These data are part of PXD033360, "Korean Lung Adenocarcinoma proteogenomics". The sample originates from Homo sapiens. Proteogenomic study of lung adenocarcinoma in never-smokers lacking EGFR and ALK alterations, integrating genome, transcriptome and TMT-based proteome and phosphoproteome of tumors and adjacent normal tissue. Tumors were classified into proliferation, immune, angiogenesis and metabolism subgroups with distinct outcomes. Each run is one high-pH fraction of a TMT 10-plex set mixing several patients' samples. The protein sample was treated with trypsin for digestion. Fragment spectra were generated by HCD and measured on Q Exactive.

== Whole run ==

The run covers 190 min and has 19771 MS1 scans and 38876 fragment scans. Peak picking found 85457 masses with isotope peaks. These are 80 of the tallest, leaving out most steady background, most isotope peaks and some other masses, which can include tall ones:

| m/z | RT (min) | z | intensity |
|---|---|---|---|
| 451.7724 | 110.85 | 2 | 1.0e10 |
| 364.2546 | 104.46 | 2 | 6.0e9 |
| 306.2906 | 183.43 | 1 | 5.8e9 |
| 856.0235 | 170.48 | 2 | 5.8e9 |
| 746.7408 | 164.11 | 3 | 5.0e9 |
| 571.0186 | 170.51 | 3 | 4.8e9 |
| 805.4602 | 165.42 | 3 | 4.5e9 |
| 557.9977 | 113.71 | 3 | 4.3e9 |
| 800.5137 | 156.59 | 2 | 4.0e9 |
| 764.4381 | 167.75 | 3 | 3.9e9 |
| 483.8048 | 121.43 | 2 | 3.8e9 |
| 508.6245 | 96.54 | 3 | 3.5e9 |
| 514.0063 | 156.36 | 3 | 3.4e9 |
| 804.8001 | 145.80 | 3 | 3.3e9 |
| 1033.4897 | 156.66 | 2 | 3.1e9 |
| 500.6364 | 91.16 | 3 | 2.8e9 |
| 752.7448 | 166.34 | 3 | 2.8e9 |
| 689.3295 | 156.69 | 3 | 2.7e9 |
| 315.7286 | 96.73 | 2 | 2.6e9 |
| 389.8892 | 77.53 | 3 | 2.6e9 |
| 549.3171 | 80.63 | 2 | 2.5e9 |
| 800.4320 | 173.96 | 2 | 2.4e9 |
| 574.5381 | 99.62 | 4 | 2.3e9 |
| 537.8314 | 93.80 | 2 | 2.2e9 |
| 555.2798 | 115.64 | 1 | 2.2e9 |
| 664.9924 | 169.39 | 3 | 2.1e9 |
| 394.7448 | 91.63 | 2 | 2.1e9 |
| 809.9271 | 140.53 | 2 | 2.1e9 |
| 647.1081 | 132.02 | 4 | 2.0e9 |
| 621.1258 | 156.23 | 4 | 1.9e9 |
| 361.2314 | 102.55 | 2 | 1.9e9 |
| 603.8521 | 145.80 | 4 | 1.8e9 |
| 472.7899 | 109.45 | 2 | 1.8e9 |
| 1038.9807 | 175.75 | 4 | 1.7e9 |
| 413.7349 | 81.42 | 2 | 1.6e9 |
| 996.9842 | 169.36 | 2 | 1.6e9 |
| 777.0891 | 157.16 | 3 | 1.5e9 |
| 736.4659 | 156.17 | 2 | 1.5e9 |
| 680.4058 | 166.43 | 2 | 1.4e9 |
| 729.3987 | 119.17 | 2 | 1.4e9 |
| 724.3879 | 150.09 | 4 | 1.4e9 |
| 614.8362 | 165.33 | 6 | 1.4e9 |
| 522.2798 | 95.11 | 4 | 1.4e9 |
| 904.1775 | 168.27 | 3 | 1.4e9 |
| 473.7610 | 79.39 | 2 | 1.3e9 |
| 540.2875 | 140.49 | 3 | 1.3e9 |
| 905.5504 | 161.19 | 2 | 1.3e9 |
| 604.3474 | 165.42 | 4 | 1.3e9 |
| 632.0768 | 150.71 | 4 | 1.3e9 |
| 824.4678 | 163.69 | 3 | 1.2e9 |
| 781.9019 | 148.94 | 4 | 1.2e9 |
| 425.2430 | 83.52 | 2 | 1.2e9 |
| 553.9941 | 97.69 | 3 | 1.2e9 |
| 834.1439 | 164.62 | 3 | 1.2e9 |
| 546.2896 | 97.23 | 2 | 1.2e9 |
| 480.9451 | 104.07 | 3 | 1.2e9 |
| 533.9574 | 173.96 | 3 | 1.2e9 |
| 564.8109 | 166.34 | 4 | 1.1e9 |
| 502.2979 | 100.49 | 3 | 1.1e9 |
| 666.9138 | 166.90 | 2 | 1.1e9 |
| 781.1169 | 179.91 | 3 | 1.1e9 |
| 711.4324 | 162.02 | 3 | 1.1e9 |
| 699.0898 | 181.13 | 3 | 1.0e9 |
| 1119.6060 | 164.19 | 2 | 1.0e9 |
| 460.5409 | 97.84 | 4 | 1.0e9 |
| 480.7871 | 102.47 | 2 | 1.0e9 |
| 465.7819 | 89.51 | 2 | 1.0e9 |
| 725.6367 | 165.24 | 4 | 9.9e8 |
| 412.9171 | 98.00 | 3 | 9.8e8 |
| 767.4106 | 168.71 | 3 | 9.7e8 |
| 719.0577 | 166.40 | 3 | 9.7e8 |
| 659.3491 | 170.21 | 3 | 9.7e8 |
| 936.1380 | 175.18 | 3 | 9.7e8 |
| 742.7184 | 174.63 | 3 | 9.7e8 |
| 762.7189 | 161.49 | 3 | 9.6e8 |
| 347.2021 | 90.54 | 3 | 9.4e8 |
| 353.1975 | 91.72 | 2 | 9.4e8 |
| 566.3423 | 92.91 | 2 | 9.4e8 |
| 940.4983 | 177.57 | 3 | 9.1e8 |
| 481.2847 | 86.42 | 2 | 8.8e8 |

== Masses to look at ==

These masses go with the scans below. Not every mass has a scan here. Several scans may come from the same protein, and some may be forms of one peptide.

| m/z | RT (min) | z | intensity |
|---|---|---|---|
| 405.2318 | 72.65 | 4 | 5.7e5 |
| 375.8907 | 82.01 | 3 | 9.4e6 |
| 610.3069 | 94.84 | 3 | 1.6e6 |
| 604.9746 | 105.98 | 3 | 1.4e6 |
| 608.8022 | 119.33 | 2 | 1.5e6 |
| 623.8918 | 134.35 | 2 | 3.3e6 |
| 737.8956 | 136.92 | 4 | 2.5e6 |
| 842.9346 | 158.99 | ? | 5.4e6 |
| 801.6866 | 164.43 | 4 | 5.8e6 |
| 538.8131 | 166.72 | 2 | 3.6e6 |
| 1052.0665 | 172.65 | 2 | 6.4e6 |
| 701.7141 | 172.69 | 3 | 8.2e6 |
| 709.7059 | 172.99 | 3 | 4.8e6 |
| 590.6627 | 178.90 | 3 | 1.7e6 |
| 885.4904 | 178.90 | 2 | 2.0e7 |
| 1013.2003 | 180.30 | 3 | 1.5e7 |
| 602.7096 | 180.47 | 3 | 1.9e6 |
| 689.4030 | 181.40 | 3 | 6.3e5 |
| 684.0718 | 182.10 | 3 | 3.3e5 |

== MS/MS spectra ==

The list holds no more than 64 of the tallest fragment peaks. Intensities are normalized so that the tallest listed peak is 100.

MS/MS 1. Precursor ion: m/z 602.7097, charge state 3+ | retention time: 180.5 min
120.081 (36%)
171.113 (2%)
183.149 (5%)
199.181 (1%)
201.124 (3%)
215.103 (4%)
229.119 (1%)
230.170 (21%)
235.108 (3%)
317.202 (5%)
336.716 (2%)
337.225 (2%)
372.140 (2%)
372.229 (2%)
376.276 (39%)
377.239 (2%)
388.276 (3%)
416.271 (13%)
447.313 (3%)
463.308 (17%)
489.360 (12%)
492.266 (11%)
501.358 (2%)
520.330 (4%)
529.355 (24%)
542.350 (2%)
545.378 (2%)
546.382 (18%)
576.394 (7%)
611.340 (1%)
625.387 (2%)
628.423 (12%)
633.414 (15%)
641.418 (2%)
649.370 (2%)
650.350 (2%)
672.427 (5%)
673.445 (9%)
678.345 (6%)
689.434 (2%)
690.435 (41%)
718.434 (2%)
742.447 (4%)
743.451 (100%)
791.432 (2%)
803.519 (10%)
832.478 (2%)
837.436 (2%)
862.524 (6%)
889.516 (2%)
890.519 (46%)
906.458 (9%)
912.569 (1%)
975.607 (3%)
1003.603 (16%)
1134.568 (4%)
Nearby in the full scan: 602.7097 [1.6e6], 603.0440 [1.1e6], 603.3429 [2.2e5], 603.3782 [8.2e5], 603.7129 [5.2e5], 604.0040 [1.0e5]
Proposed sequence: (tmt)-SVLVDFLIGSGLK(tmt), confident
Marked peaks: 376.276 is y1+ | 489.360 is y2+ | 546.382 is y3+ | 633.414 is y4+ | 690.435 is y5+ | 803.519 is y6+ | 317.202 is b1+ | 416.271 is b2+ | 529.355 is b3+ | 628.423 is b4+ | 743.451 is b5+ | 890.519 is b6+ | 1003.603 is b7+ | 672.427 is y5-H2O+ | 336.716 is y5-H2O++ | 388.276 is a2+ | 501.358 is a3+ | 862.524 is a6+ | 975.607 is a7+ | 171.113 is int(IG) | 215.103 is int(VD) | 120.081 is imm. F | 230.170 is whole tag

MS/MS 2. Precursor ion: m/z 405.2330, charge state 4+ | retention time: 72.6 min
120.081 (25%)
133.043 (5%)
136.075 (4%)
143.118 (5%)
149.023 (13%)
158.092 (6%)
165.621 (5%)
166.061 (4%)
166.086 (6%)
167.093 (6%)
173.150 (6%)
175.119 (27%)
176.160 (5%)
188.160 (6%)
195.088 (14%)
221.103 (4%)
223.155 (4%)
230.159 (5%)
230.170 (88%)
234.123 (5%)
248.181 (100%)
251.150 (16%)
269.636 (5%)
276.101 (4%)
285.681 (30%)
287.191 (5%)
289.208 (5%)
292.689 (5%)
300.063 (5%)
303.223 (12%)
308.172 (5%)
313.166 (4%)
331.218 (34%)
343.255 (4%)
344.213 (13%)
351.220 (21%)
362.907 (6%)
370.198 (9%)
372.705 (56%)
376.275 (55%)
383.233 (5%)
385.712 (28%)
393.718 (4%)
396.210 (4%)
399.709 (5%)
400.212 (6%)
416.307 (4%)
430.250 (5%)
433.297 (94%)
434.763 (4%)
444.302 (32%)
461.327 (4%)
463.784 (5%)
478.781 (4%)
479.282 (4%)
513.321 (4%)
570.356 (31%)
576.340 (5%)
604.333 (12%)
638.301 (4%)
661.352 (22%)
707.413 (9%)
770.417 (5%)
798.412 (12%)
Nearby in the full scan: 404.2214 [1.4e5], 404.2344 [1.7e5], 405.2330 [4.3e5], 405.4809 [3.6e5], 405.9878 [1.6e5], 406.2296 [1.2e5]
Proposed sequence: (tmt)-TLC(cam)GHLHHGK(tmt), confident
Marked peaks: 376.275 is y1+ | 433.297 is y2+ | 570.356 is y3+ | 285.681 is y3++ | 707.413 is y4+ | 479.282 is y6++ | 331.218 is b1+ | 444.302 is b2+ | 604.333 is b3+ | 661.352 is b4+ | 798.412 is b5+ | 399.709 is b5++ | 303.223 is a1+ | 416.307 is a2+ | 576.340 is a3+ | 770.417 is a5+ | 308.172 is int(GHL) | 133.043 is imm. C(cam) | 230.170 is whole tag

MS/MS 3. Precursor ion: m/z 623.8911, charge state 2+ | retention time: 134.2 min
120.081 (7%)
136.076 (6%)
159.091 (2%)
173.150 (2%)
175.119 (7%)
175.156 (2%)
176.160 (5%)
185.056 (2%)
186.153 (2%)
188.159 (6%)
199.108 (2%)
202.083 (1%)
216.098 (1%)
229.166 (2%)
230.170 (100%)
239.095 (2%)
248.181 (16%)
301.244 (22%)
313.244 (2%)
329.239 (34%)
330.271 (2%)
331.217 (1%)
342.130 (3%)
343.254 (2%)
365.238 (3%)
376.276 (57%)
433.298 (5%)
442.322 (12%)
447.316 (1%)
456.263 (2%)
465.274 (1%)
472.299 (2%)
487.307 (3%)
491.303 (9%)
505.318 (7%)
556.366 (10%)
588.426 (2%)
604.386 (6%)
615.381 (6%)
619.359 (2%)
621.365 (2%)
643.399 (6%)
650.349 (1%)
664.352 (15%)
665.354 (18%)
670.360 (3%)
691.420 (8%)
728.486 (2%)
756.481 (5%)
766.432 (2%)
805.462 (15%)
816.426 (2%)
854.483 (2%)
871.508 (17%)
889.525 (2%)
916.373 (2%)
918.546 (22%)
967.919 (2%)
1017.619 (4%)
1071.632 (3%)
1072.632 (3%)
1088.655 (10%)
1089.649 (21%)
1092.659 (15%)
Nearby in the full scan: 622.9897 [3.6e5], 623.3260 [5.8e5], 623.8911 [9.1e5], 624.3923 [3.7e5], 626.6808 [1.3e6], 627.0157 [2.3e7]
Proposed sequence: (tmt)-VLNSLDK(tmt), confident
Marked peaks: 376.276 is y1+ | 491.303 is y2+ | 604.386 is y3+ | 691.420 is y4+ | 805.462 is y5+ | 918.546 is y6+ | 329.239 is b1+ | 442.322 is b2+ | 556.366 is b3+ | 643.399 is b4+ | 756.481 is b5+ | 871.508 is b6+ | 854.483 is b6-NH3+ | 301.244 is a1+ | 728.486 is a5+ | 615.381 is parent-NH3++ | 202.083 is int(NS) | 230.170 is whole tag

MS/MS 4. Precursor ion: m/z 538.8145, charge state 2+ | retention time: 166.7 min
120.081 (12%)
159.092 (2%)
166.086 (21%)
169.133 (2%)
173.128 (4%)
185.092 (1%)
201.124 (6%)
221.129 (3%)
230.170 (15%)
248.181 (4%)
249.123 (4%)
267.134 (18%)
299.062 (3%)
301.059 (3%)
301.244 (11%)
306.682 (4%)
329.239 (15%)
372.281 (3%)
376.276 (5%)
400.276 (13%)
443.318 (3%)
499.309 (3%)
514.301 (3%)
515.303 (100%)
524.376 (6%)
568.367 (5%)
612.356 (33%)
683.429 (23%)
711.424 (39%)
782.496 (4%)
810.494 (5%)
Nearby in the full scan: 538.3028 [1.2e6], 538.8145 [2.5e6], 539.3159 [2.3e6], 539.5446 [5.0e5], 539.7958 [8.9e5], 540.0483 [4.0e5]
Proposed sequence: (tmt)-VADPVVTF, confident
Marked peaks: 166.086 is y1+ | 267.134 is y2+ | 329.239 is b1+ | 400.276 is b2+ | 515.303 is b3+ | 612.356 is b4+ | 711.424 is b5+ | 810.494 is b6+ | 249.123 is y2-H2O+ | 301.244 is a1+ | 372.281 is a2+ | 683.429 is a5+ | 782.496 is a6+ | 173.128 is int(VT-CO) | 201.124 is int(VT) | 120.081 is imm. F | 230.170 is whole tag

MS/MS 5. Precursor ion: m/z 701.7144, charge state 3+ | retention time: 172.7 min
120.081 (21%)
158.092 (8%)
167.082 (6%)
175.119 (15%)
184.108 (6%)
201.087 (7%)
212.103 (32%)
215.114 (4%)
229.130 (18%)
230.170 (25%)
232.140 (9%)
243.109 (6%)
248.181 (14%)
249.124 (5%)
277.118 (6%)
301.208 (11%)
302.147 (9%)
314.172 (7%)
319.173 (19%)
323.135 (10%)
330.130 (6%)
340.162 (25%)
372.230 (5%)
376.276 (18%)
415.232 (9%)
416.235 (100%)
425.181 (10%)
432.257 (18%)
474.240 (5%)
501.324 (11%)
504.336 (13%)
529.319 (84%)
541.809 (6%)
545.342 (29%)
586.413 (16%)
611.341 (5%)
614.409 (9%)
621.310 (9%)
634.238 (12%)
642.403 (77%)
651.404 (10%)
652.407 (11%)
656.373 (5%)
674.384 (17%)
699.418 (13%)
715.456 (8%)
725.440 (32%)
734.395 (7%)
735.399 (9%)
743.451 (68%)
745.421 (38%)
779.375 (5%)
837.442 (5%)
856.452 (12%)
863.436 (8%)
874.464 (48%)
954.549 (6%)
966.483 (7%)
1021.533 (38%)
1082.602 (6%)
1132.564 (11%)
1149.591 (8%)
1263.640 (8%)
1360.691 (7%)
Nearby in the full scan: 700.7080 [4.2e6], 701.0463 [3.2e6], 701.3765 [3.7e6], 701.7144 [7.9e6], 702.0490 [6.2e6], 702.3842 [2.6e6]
Proposed sequence: (tmt)-ADIITPNQFEAELLSGR, confident
Marked peaks: 175.119 is y1+ | 232.140 is y2+ | 319.173 is y3+ | 432.257 is y4+ | 545.342 is y5+ | 674.384 is y6+ | 745.421 is y7+ | 874.464 is y8+ | 1021.533 is y9+ | 1149.591 is y10+ | 1263.640 is y11+ | 1360.691 is y12+ | 301.208 is b1+ | 416.235 is b2+ | 529.319 is b3+ | 642.403 is b4+ | 743.451 is b5+ | 954.549 is b7+ | 1082.602 is b8+ | 158.092 is y1-NH3+ | 215.114 is y2-NH3+ | 302.147 is y3-NH3+ | 415.232 is y4-NH3+ | 656.373 is y6-H2O+ | 856.452 is y8-H2O+ | 1132.564 is y10-NH3+ | 725.440 is b5-H2O+ | 501.324 is a3+ | 614.409 is a4+ | 715.456 is a5+ | 184.108 is int(PN-CO) | 201.087 is int(EA) | 212.103 is int(PN) | 243.109 is int(NQ) | 249.124 is int(FE-CO) | 277.118 is int(FE) | 314.172 is int(AEL) | 330.130 is int(EAE) | 340.162 is int(PNQ) | 120.081 is imm. F | 230.170 is whole tag

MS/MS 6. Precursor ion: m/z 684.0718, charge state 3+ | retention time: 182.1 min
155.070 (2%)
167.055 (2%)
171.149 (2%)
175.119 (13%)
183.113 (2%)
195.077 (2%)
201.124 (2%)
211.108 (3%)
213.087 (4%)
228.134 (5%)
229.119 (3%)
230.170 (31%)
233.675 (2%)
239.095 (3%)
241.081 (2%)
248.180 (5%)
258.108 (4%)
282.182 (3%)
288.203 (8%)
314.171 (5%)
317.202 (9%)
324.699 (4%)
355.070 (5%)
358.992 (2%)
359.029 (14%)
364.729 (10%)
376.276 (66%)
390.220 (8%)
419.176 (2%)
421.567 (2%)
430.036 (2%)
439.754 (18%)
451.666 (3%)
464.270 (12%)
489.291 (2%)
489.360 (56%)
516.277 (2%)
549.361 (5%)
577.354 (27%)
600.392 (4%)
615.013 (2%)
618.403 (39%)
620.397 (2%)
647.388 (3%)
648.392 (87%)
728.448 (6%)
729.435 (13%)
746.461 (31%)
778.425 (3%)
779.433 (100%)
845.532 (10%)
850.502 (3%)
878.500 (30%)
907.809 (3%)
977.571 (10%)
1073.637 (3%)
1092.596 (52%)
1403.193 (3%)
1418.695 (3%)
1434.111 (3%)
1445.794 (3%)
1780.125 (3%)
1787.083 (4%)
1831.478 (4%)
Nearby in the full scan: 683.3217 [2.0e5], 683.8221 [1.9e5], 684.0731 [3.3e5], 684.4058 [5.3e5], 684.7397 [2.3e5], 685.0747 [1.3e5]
Proposed sequence: (tmt)-SFLAMVVDIVQELK(tmt), confident
Marked peaks: 376.276 is y1+ | 489.360 is y2+ | 618.403 is y3+ | 746.461 is y4+ | 845.532 is y5+ | 1073.637 is y7+ | 317.202 is b1+ | 464.270 is b2+ | 577.354 is b3+ | 648.392 is b4+ | 779.433 is b5+ | 878.500 is b6+ | 977.571 is b7+ | 1092.596 is b8+ | 600.392 is y3-H2O+ | 728.448 is y4-H2O+ | 729.435 is y4-NH3+ | 364.729 is y4-H2O++ | 549.361 is a3+ | 620.397 is a4+ | 850.502 is a6+ | 201.124 is int(DI-CO) | 228.134 is int(VQ) | 229.119 is int(DI) | 258.108 is int(QE) | 314.171 is int(VVD) | 230.170 is whole tag

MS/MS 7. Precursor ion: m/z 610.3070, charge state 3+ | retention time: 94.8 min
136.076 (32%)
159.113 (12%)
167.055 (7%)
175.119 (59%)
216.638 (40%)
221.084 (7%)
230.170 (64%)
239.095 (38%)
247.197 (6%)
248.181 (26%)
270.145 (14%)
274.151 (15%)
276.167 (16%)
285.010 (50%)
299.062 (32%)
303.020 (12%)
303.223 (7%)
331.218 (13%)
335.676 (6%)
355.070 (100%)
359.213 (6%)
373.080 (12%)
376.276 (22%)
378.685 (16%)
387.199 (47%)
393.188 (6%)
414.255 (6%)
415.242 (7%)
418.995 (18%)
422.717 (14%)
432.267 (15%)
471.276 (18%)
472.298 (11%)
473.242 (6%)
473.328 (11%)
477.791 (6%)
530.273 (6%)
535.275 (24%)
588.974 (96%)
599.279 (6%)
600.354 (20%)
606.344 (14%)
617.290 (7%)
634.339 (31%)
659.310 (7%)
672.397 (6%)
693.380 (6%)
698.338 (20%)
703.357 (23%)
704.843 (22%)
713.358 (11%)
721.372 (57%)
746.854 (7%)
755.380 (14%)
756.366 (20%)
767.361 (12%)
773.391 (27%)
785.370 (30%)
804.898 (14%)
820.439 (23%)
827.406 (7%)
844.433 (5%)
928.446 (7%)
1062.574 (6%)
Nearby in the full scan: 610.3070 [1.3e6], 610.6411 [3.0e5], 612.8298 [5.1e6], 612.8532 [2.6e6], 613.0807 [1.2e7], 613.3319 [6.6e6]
Proposed sequence: (tmt)-TM(ox)GYSVTAPEDTRR, fairly confident
Marked peaks: 175.119 is y1+ | 432.267 is y3+ | 216.638 is y3++ | 274.151 is y4++ | 773.391 is y6+ | 387.199 is y6++ | 844.433 is y7+ | 422.717 is y7++ | 473.242 is y8++ | 331.218 is b1+ | 535.275 is b3+ | 698.338 is b4+ | 785.370 is b5+ | 414.255 is y3-H2O+ | 415.242 is y3-NH3+ | 530.273 is y4-NH3+ | 659.310 is y5-NH3+ | 755.380 is y6-H2O+ | 756.366 is y6-NH3+ | 378.685 is y6-NH3++ | 827.406 is y7-NH3+ | 928.446 is y8-NH3+ | 471.276 is b3-CH4SO+ | 634.339 is b4-CH4SO+ | 721.372 is b5-CH4SO+ | 767.361 is b5-H2O+ | 820.439 is b6-CH4SO+ | 303.223 is a1+ | 588.974 is parent-CH4SO+++ | 270.145 is int(TAP) | 599.279 is int(PEDTR) | 136.076 is imm. Y | 230.170 is whole tag

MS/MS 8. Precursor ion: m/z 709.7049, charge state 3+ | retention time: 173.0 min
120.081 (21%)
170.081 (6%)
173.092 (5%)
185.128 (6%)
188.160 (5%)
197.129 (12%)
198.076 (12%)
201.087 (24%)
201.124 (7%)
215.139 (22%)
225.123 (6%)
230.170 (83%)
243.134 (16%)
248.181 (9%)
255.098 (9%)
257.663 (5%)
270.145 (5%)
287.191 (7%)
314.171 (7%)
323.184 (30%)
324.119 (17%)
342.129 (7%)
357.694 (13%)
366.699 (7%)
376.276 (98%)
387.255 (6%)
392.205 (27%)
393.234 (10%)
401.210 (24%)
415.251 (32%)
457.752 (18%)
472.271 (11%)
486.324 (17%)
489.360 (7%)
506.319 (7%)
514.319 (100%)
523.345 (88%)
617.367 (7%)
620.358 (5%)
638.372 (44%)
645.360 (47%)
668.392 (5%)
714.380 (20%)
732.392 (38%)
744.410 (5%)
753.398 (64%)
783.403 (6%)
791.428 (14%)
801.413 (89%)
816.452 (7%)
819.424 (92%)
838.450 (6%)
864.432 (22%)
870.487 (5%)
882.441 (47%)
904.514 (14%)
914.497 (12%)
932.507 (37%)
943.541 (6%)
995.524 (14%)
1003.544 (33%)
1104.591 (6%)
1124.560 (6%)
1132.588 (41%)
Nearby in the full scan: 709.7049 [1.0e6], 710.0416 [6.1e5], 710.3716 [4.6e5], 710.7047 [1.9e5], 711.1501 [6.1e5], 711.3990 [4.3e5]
Proposed sequence: (tmt)-GQVMSSLAELEDDFK(tmt), confident
Marked peaks: 376.276 is y1+ | 523.345 is y2+ | 638.372 is y3+ | 753.398 is y4+ | 882.441 is y5+ | 995.524 is y6+ | 1124.560 is y7+ | 287.191 is b1+ | 415.251 is b2+ | 514.319 is b3+ | 645.360 is b4+ | 732.392 is b5+ | 819.424 is b6+ | 932.507 is b7+ | 1003.544 is b8+ | 1132.588 is b9+ | 506.319 is y2-NH3+ | 620.358 is y3-H2O+ | 864.432 is y5-H2O+ | 714.380 is b5-H2O+ | 801.413 is b6-H2O+ | 914.497 is b7-H2O+ | 387.255 is a2+ | 486.324 is a3+ | 617.367 is a4+ | 791.428 is a6+ | 904.514 is a7+ | 1104.591 is a9+ | 173.092 is int(AE-CO) | 185.128 is int(LA) | 201.087 is int(AE) | 201.124 is int(SL) | 215.139 is int(EL-CO) | 225.123 is int(EL-H2O) | 243.134 is int(EL) | 314.171 is int(LAE) | 120.081 is imm. F | 230.170 is whole tag

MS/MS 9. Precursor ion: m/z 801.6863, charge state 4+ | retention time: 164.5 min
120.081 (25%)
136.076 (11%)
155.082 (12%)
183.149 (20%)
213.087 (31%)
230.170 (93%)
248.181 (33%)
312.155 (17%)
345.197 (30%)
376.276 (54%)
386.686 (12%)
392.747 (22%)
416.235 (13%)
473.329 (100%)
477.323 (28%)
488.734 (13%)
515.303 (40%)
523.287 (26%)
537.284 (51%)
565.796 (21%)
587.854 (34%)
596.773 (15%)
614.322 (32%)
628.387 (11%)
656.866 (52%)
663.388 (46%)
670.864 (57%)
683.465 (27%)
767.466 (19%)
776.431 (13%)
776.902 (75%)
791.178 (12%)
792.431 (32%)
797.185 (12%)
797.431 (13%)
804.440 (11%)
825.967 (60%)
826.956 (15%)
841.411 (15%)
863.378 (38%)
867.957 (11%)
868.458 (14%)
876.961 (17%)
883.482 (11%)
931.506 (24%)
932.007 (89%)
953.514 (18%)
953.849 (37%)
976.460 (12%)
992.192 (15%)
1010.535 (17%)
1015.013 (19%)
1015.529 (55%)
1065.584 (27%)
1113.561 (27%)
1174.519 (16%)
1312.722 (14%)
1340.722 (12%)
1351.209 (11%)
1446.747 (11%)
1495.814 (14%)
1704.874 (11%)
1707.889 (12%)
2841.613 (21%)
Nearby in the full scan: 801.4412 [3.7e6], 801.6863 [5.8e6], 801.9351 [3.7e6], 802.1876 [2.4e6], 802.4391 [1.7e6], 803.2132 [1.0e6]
Proposed sequence: (tmt)-DAVLRC(cam)EGPIPDVTFELLREGETK(tmt) selected as M+1, confident
Marked peaks: 376.276 is y1+ | 477.323 is y2+ | 663.388 is y4+ | 792.431 is y5+ | 587.854 is y8++ | 776.431 is y11++ | 825.967 is y12++ | 883.482 is y13++ | 932.007 is y14++ | 1065.584 is y17++ | 953.514 is y23+++ | 345.197 is b1+ | 416.235 is b2+ | 515.303 is b3+ | 628.387 is b4+ | 392.747 is b5++ | 537.284 is b7++ | 565.796 is b8++ | 614.322 is b9++ | 1340.722 is b10+ | 670.864 is b10++ | 776.902 is b12++ | 876.961 is b14++ | 1015.013 is b16++ | 804.440 is b19+++ | 931.506 is y6-NH3+ | 767.466 is b5-NH3+ | 1113.561 is b8-NH3+ | 867.957 is b14-H2O++ | 1312.722 is a10+ | 797.185 is parent-NH3++++ | 155.082 is int(GP) | 213.087 is int(PD) | 312.155 is int(PDV) | 120.081 is imm. F | 230.170 is whole tag | 797.431 is parent-NH3++++ isotope | 868.458 is b14-H2O++ isotope | 953.849 is y23+++ isotope

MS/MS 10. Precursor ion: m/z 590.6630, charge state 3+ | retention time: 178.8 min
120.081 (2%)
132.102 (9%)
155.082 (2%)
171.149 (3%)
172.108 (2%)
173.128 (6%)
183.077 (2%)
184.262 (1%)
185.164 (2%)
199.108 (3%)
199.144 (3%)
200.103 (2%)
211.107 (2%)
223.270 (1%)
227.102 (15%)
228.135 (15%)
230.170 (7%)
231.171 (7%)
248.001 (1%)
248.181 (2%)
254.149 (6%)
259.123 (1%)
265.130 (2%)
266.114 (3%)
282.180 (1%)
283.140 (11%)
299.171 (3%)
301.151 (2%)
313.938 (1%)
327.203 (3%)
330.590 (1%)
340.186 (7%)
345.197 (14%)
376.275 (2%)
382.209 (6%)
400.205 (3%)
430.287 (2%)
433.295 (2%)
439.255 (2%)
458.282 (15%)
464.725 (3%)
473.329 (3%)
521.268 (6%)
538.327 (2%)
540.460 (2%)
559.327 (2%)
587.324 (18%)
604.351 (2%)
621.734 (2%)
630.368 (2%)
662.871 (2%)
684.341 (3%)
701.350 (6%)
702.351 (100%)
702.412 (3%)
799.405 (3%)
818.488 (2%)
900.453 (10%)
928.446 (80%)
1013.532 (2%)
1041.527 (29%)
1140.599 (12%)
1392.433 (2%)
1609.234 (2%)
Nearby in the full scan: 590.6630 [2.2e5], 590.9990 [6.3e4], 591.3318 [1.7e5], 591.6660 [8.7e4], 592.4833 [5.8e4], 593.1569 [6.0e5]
Proposed sequence: (tmt)-DIEDPEIVVQATVL, confident
Marked peaks: 132.102 is y1+ | 231.171 is y2+ | 345.197 is b1+ | 458.282 is b2+ | 587.324 is b3+ | 702.351 is b4+ | 799.405 is b5+ | 928.446 is b6+ | 1041.527 is b7+ | 1140.599 is b8+ | 684.341 is b4-H2O+ | 430.287 is a2+ | 559.327 is a3+ | 900.453 is a6+ | 1013.532 is a7+ | 171.149 is int(VV-CO) | 172.108 is int(QA-CO) | 199.108 is int(PE-CO) | 199.144 is int(VV) | 200.103 is int(QA) | 227.102 is int(PE) | 228.135 is int(VQ) | 283.140 is int(QAT-H2O) | 299.171 is int(VQA) | 301.151 is int(QAT) | 327.203 is int(VVQ) | 340.186 is int(PEI) | 439.255 is int(PEIV) | 538.327 is int(PEIVV) | 230.170 is whole tag

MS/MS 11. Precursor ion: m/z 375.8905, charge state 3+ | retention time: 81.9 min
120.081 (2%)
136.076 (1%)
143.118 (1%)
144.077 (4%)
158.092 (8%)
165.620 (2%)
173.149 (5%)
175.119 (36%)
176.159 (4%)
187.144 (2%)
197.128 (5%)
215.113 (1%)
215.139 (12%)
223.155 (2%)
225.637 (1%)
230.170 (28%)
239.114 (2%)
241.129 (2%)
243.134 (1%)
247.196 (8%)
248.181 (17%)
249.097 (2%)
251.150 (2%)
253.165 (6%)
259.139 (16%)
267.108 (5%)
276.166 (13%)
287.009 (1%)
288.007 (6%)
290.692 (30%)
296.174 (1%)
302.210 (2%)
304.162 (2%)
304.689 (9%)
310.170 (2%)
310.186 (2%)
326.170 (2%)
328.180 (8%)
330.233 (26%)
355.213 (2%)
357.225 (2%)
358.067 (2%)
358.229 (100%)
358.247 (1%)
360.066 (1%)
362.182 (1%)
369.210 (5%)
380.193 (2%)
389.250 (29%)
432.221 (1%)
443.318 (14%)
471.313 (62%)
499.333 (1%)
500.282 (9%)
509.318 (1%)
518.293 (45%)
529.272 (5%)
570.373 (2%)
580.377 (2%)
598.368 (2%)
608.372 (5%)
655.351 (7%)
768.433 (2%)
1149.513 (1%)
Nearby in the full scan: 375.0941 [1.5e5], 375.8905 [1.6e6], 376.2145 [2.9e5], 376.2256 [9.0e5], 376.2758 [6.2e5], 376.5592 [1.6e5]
Proposed sequence: (tmt)-QLHEITR, confident
Marked peaks: 175.119 is y1+ | 276.166 is y2+ | 389.250 is y3+ | 518.293 is y4+ | 655.351 is y5+ | 328.180 is y5++ | 768.433 is y6+ | 358.229 is b1+ | 471.313 is b2+ | 608.372 is b3+ | 304.689 is b3++ | 369.210 is b4++ | 158.092 is y1-NH3+ | 259.139 is y2-NH3+ | 500.282 is y4-H2O+ | 296.174 is b3-NH3++ | 330.233 is a1+ | 443.318 is a2+ | 580.377 is a3+ | 187.144 is int(IT-CO) | 197.128 is int(IT-H2O) | 215.139 is int(IT) | 223.155 is int(LH-CO) | 239.114 is int(HE-CO) | 243.134 is int(EI) | 249.097 is int(HE-H2O) | 251.150 is int(LH) | 267.108 is int(HE) | 362.182 is int(LHE-H2O) | 380.193 is int(LHE) | 230.170 is whole tag

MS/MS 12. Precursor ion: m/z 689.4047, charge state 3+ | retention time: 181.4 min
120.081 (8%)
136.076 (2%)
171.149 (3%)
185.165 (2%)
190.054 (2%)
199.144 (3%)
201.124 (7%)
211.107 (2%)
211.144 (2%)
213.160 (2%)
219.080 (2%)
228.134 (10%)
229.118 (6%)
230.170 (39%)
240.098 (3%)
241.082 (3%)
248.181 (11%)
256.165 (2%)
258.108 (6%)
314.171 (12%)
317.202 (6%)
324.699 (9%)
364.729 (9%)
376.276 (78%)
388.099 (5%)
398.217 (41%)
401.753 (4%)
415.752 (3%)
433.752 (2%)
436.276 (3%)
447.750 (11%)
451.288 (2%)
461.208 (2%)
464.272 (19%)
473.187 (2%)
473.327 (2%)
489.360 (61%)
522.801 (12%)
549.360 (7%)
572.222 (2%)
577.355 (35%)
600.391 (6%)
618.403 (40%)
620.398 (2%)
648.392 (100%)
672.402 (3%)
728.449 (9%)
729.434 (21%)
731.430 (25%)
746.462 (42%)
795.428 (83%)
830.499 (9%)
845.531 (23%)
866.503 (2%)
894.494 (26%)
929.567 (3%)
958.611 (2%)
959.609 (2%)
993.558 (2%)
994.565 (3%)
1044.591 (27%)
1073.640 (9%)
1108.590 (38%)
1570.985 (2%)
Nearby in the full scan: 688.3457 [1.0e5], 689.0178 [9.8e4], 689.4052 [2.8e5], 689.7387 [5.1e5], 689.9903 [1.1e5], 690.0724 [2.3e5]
Against scan 6, this peptide measures about 16.00 Da heavier. Shared peaks include scan 6's b3+, b4+, y1+, y2+, y3+, y4+, y5+ and y7+. Shifted by that mass: scan 6's b5+ to 795.428, b6+ to 894.494, b7+ to 993.558, b8+ to 1108.590.
Proposed sequence: (tmt)-SFLAM(ox)VVDIVQELK(tmt), confident
Marked peaks: 376.276 is y1+ | 489.360 is y2+ | 618.403 is y3+ | 746.462 is y4+ | 845.531 is y5+ | 958.611 is y6+ | 1073.640 is y7+ | 317.202 is b1+ | 464.272 is b2+ | 577.355 is b3+ | 648.392 is b4+ | 795.428 is b5+ | 894.494 is b6+ | 993.558 is b7+ | 1108.590 is b8+ | 600.391 is y3-H2O+ | 728.449 is y4-H2O+ | 729.434 is y4-NH3+ | 364.729 is y4-H2O++ | 866.503 is y13-H2O++ | 731.430 is b5-CH4SO+ | 830.499 is b6-CH4SO+ | 929.567 is b7-CH4SO+ | 1044.591 is b8-CH4SO+ | 436.276 is a2+ | 549.360 is a3+ | 620.398 is a4+ | 171.149 is int(VV-CO) | 185.165 is int(IV-CO) | 199.144 is int(VV) | 201.124 is int(DI-CO) | 213.160 is int(IV) | 219.080 is int(AM(ox)) | 228.134 is int(VQ) | 229.118 is int(DI) | 240.098 is int(QE-H2O) | 258.108 is int(QE) | 314.171 is int(VVD) | 461.208 is int(M(ox)VVD) | 120.081 is imm. F | 230.170 is whole tag | 959.609 is y6+ isotope | 994.565 is b7+ isotope

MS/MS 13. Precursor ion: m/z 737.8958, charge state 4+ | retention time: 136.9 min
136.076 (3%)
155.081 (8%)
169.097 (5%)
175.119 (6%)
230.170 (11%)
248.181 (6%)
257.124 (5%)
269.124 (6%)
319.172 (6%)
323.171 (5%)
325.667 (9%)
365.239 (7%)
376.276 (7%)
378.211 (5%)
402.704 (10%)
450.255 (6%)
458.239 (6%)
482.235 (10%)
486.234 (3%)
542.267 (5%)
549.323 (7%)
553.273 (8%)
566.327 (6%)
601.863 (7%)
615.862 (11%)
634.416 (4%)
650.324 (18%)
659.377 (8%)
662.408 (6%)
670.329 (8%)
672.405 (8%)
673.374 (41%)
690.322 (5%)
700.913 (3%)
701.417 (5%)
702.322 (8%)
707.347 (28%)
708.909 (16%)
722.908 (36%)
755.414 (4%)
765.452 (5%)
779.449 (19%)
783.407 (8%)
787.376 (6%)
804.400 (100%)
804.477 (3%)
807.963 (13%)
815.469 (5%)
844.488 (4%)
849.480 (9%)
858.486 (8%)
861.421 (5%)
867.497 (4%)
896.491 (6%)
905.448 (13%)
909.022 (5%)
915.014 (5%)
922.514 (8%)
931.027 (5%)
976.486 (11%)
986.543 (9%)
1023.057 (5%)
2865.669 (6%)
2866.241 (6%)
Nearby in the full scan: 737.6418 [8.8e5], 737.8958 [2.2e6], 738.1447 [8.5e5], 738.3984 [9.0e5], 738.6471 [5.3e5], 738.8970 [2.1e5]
Proposed sequence: (tmt)-VDGNRQIIGYVIGTQQATPGPAYSGR selected as M+1, confident
Marked peaks: 175.119 is y1+ | 319.172 is y3+ | 482.235 is y4+ | 553.273 is y5+ | 650.324 is y6+ | 325.667 is y6++ | 707.347 is y7+ | 804.400 is y8+ | 402.704 is y8++ | 905.448 is y9+ | 976.486 is y10+ | 673.374 is b10++ | 722.908 is b11++ | 779.449 is b12++ | 807.963 is b13++ | 858.486 is b14++ | 922.514 is b15++ | 986.543 is b16++ | 690.322 is y7-NH3+ | 787.376 is y8-NH3+ | 849.480 is b14-H2O++ | 155.081 is int(PG) | 169.097 is int(PA) | 257.124 is int(QQ) | 323.171 is int(PGPA) | 486.234 is int(PGPAY) | 136.076 is imm. Y | 230.170 is whole tag

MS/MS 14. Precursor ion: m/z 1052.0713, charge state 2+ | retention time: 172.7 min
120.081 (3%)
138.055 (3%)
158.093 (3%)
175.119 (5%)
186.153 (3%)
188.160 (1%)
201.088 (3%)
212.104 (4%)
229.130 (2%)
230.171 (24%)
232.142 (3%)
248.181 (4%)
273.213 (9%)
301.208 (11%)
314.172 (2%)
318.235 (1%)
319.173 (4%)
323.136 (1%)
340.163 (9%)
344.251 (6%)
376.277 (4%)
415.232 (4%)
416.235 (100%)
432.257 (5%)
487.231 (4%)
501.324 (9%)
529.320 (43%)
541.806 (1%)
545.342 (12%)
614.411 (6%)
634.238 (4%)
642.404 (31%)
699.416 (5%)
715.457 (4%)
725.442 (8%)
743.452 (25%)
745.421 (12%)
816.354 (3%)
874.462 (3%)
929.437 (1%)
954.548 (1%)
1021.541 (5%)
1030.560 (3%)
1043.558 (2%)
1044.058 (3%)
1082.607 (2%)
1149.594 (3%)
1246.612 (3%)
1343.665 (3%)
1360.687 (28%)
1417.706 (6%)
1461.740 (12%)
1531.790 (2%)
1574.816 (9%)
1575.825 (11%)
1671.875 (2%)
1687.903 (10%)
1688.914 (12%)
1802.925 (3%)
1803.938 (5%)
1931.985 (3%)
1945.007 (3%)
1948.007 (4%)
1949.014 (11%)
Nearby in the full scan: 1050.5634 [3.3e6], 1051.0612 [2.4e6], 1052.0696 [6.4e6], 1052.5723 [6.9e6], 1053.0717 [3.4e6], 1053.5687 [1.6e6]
The same neutral mass as scan 5, at another charge and at about the same time. Shared peaks include scan 5's y3+, y4+, y5+, y7+, y8+, y9+, y10+ and y12+.
Proposed sequence: (tmt)-ADIITPNQFEAELLSGR, confident
Marked peaks: 175.119 is y1+ | 232.142 is y2+ | 319.173 is y3+ | 432.257 is y4+ | 545.342 is y5+ | 745.421 is y7+ | 874.462 is y8+ | 1021.541 is y9+ | 1149.594 is y10+ | 1360.687 is y12+ | 1461.740 is y13+ | 1574.816 is y14+ | 1687.903 is y15+ | 1802.925 is y16+ | 301.208 is b1+ | 416.235 is b2+ | 529.320 is b3+ | 642.404 is b4+ | 743.452 is b5+ | 954.548 is b7+ | 1082.607 is b8+ | 1671.875 is b13+ | 158.093 is y1-NH3+ | 415.232 is y4-NH3+ | 1246.612 is y11-NH3+ | 1343.665 is y12-NH3+ | 725.442 is b5-H2O+ | 273.213 is a1+ | 501.324 is a3+ | 614.411 is a4+ | 715.457 is a5+ | 1043.558 is parent-NH3++ | 201.088 is int(EA) | 212.104 is int(PN) | 314.172 is int(AEL) | 340.163 is int(PNQ) | 487.231 is int(PNQF) | 120.081 is imm. F | 230.171 is whole tag | 1044.058 is parent-NH3++ isotope | 1575.825 is y14+ isotope | 1688.914 is y15+ isotope | 1803.938 is y16+ isotope

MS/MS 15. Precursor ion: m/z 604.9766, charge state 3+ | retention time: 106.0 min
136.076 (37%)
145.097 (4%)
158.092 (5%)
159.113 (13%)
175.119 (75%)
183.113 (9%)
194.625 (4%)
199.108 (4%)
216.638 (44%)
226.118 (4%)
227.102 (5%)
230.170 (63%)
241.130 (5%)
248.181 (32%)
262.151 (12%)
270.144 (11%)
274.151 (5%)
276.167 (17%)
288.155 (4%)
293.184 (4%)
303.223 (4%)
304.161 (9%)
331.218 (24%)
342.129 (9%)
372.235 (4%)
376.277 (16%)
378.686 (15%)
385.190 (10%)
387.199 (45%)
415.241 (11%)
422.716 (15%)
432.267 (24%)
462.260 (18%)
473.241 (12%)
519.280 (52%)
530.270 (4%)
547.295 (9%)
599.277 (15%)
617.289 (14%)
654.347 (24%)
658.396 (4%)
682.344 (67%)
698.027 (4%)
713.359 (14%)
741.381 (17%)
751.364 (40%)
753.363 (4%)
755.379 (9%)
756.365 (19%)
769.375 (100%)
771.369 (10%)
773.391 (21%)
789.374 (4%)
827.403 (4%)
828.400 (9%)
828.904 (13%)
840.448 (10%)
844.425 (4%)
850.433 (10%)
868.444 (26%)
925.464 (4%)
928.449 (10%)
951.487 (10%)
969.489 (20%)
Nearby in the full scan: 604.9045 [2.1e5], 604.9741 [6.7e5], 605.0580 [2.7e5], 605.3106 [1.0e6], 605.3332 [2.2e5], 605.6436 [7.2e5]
Compared with scan 7, this peptide measures about 15.99 Da lighter. The peaks in common include that scan's y3+, y3++, y4++, y6+, y6++, y7+, y7++ and y8++. Shifted by that mass: scan 7's b3+ to 519.280, b4+ to 682.344, b5+ to 769.375.
Proposed sequence: (tmt)-TMGYSVTAPEDTRR, confident
Marked peaks: 175.119 is y1+ | 432.267 is y3+ | 216.638 is y3++ | 547.295 is y4+ | 274.151 is y4++ | 773.391 is y6+ | 387.199 is y6++ | 844.425 is y7+ | 422.716 is y7++ | 473.241 is y8++ | 331.218 is b1+ | 462.260 is b2+ | 519.280 is b3+ | 682.344 is b4+ | 769.375 is b5+ | 868.444 is b6+ | 969.489 is b7+ | 158.092 is y1-NH3+ | 415.241 is y3-NH3+ | 530.270 is y4-NH3+ | 755.379 is y6-H2O+ | 756.365 is y6-NH3+ | 378.686 is y6-NH3++ | 827.403 is y7-NH3+ | 928.449 is y8-NH3+ | 751.364 is b5-H2O+ | 850.433 is b6-H2O+ | 951.487 is b7-H2O+ | 303.223 is a1+ | 654.347 is a4+ | 741.381 is a5+ | 840.448 is a6+ | 199.108 is int(PE-CO) | 227.102 is int(PE) | 270.144 is int(TAP) | 288.155 is int(SVT) | 342.129 is int(PED) | 599.277 is int(PEDTR) | 136.076 is imm. Y | 230.170 is whole tag

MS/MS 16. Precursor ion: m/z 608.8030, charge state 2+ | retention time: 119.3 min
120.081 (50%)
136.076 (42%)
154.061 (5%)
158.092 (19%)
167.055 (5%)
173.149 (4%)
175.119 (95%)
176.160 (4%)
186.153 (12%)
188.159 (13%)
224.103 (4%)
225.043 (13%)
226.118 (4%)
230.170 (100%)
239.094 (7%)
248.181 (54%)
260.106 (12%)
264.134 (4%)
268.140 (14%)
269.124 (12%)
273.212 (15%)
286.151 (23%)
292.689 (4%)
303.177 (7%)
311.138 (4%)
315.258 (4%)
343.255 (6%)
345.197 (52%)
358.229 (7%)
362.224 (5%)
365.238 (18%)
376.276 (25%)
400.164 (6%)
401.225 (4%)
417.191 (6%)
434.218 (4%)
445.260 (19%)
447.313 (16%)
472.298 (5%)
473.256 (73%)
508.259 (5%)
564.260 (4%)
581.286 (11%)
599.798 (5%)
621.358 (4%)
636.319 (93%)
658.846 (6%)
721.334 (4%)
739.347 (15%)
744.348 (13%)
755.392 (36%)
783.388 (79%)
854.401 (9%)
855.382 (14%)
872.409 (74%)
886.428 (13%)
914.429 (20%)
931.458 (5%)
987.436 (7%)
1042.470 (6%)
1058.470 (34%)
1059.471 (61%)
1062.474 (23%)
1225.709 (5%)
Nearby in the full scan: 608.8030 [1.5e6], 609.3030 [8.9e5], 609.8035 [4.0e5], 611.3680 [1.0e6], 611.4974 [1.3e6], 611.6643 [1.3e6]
Proposed sequence: (tmt)-DQYFMQR, confident
Marked peaks: 175.119 is y1+ | 303.177 is y2+ | 434.218 is y3+ | 581.286 is y4+ | 744.348 is y5+ | 872.409 is y6+ | 345.197 is b1+ | 473.256 is b2+ | 636.319 is b3+ | 783.388 is b4+ | 914.429 is b5+ | 158.092 is y1-NH3+ | 286.151 is y2-NH3+ | 417.191 is y3-NH3+ | 564.260 is y4-NH3+ | 855.382 is y6-NH3+ | 445.260 is a2+ | 755.392 is a4+ | 886.428 is a5+ | 599.798 is parent-H2O++ | 260.106 is int(MQ) | 311.138 is int(YF) | 120.081 is imm. F | 136.076 is imm. Y | 230.170 is whole tag

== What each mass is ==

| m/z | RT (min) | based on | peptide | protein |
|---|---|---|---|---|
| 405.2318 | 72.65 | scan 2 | (tmt)-TLC(cam)GHLHHGK(tmt) | EFTUD2 |
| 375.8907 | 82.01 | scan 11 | (tmt)-QLHEITR | USP24 |
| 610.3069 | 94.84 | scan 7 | (tmt)-TM(ox)GYSVTAPEDTRR | PMM2 |
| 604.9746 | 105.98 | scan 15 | (tmt)-TMGYSVTAPEDTRR | PMM2 |
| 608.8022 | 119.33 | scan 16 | (tmt)-DQYFMQR | SLK |
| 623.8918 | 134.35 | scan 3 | (tmt)-VLNSLDK(tmt) | EFL1 |
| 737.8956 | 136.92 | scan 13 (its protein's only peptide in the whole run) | (tmt)-VDGNRQIIGYVIGTQQATPGPAYSGR selected as M+1 | CEACAM5 (rests on one peptide) |
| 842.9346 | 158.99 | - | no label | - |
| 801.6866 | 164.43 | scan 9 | (tmt)-DAVLRC(cam)EGPIPDVTFELLREGETK(tmt) selected as M+1 | A1BG |
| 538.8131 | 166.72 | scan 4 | (tmt)-VADPVVTF | EFTUD2 |
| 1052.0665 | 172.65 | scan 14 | (tmt)-ADIITPNQFEAELLSGR | PDXK |
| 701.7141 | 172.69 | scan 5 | (tmt)-ADIITPNQFEAELLSGR | PDXK |
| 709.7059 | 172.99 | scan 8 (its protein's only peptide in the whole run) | (tmt)-GQVMSSLAELEDDFK(tmt) | IL32 (rests on one peptide) |
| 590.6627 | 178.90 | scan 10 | (tmt)-DIEDPEIVVQATVL | PDXK |
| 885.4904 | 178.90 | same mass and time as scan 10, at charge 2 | (tmt)-DIEDPEIVVQATVL | PDXK |
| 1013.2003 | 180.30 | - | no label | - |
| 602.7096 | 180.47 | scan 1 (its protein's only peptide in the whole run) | (tmt)-SVLVDFLIGSGLK(tmt) | ISYNA1 (rests on one peptide) |
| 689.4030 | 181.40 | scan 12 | (tmt)-SFLAM(ox)VVDIVQELK(tmt) | PDXK |
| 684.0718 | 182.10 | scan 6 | (tmt)-SFLAMVVDIVQELK(tmt) | PDXK |

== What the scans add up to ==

- Scans 2 and 4: 2 peptides of 116 kDa U5 small nuclear ribonucleoprotein component (EFTUD2, Q15029). These scans cover residues 133-142 and 655-662 of its 972 residues.
- Scans 5, 6, 10, 12 and 14: 3 peptides of Pyridoxal kinase (PDXK, O00764). These scans cover residues 89-102, 144-160 and 299-312 of its 312 residues.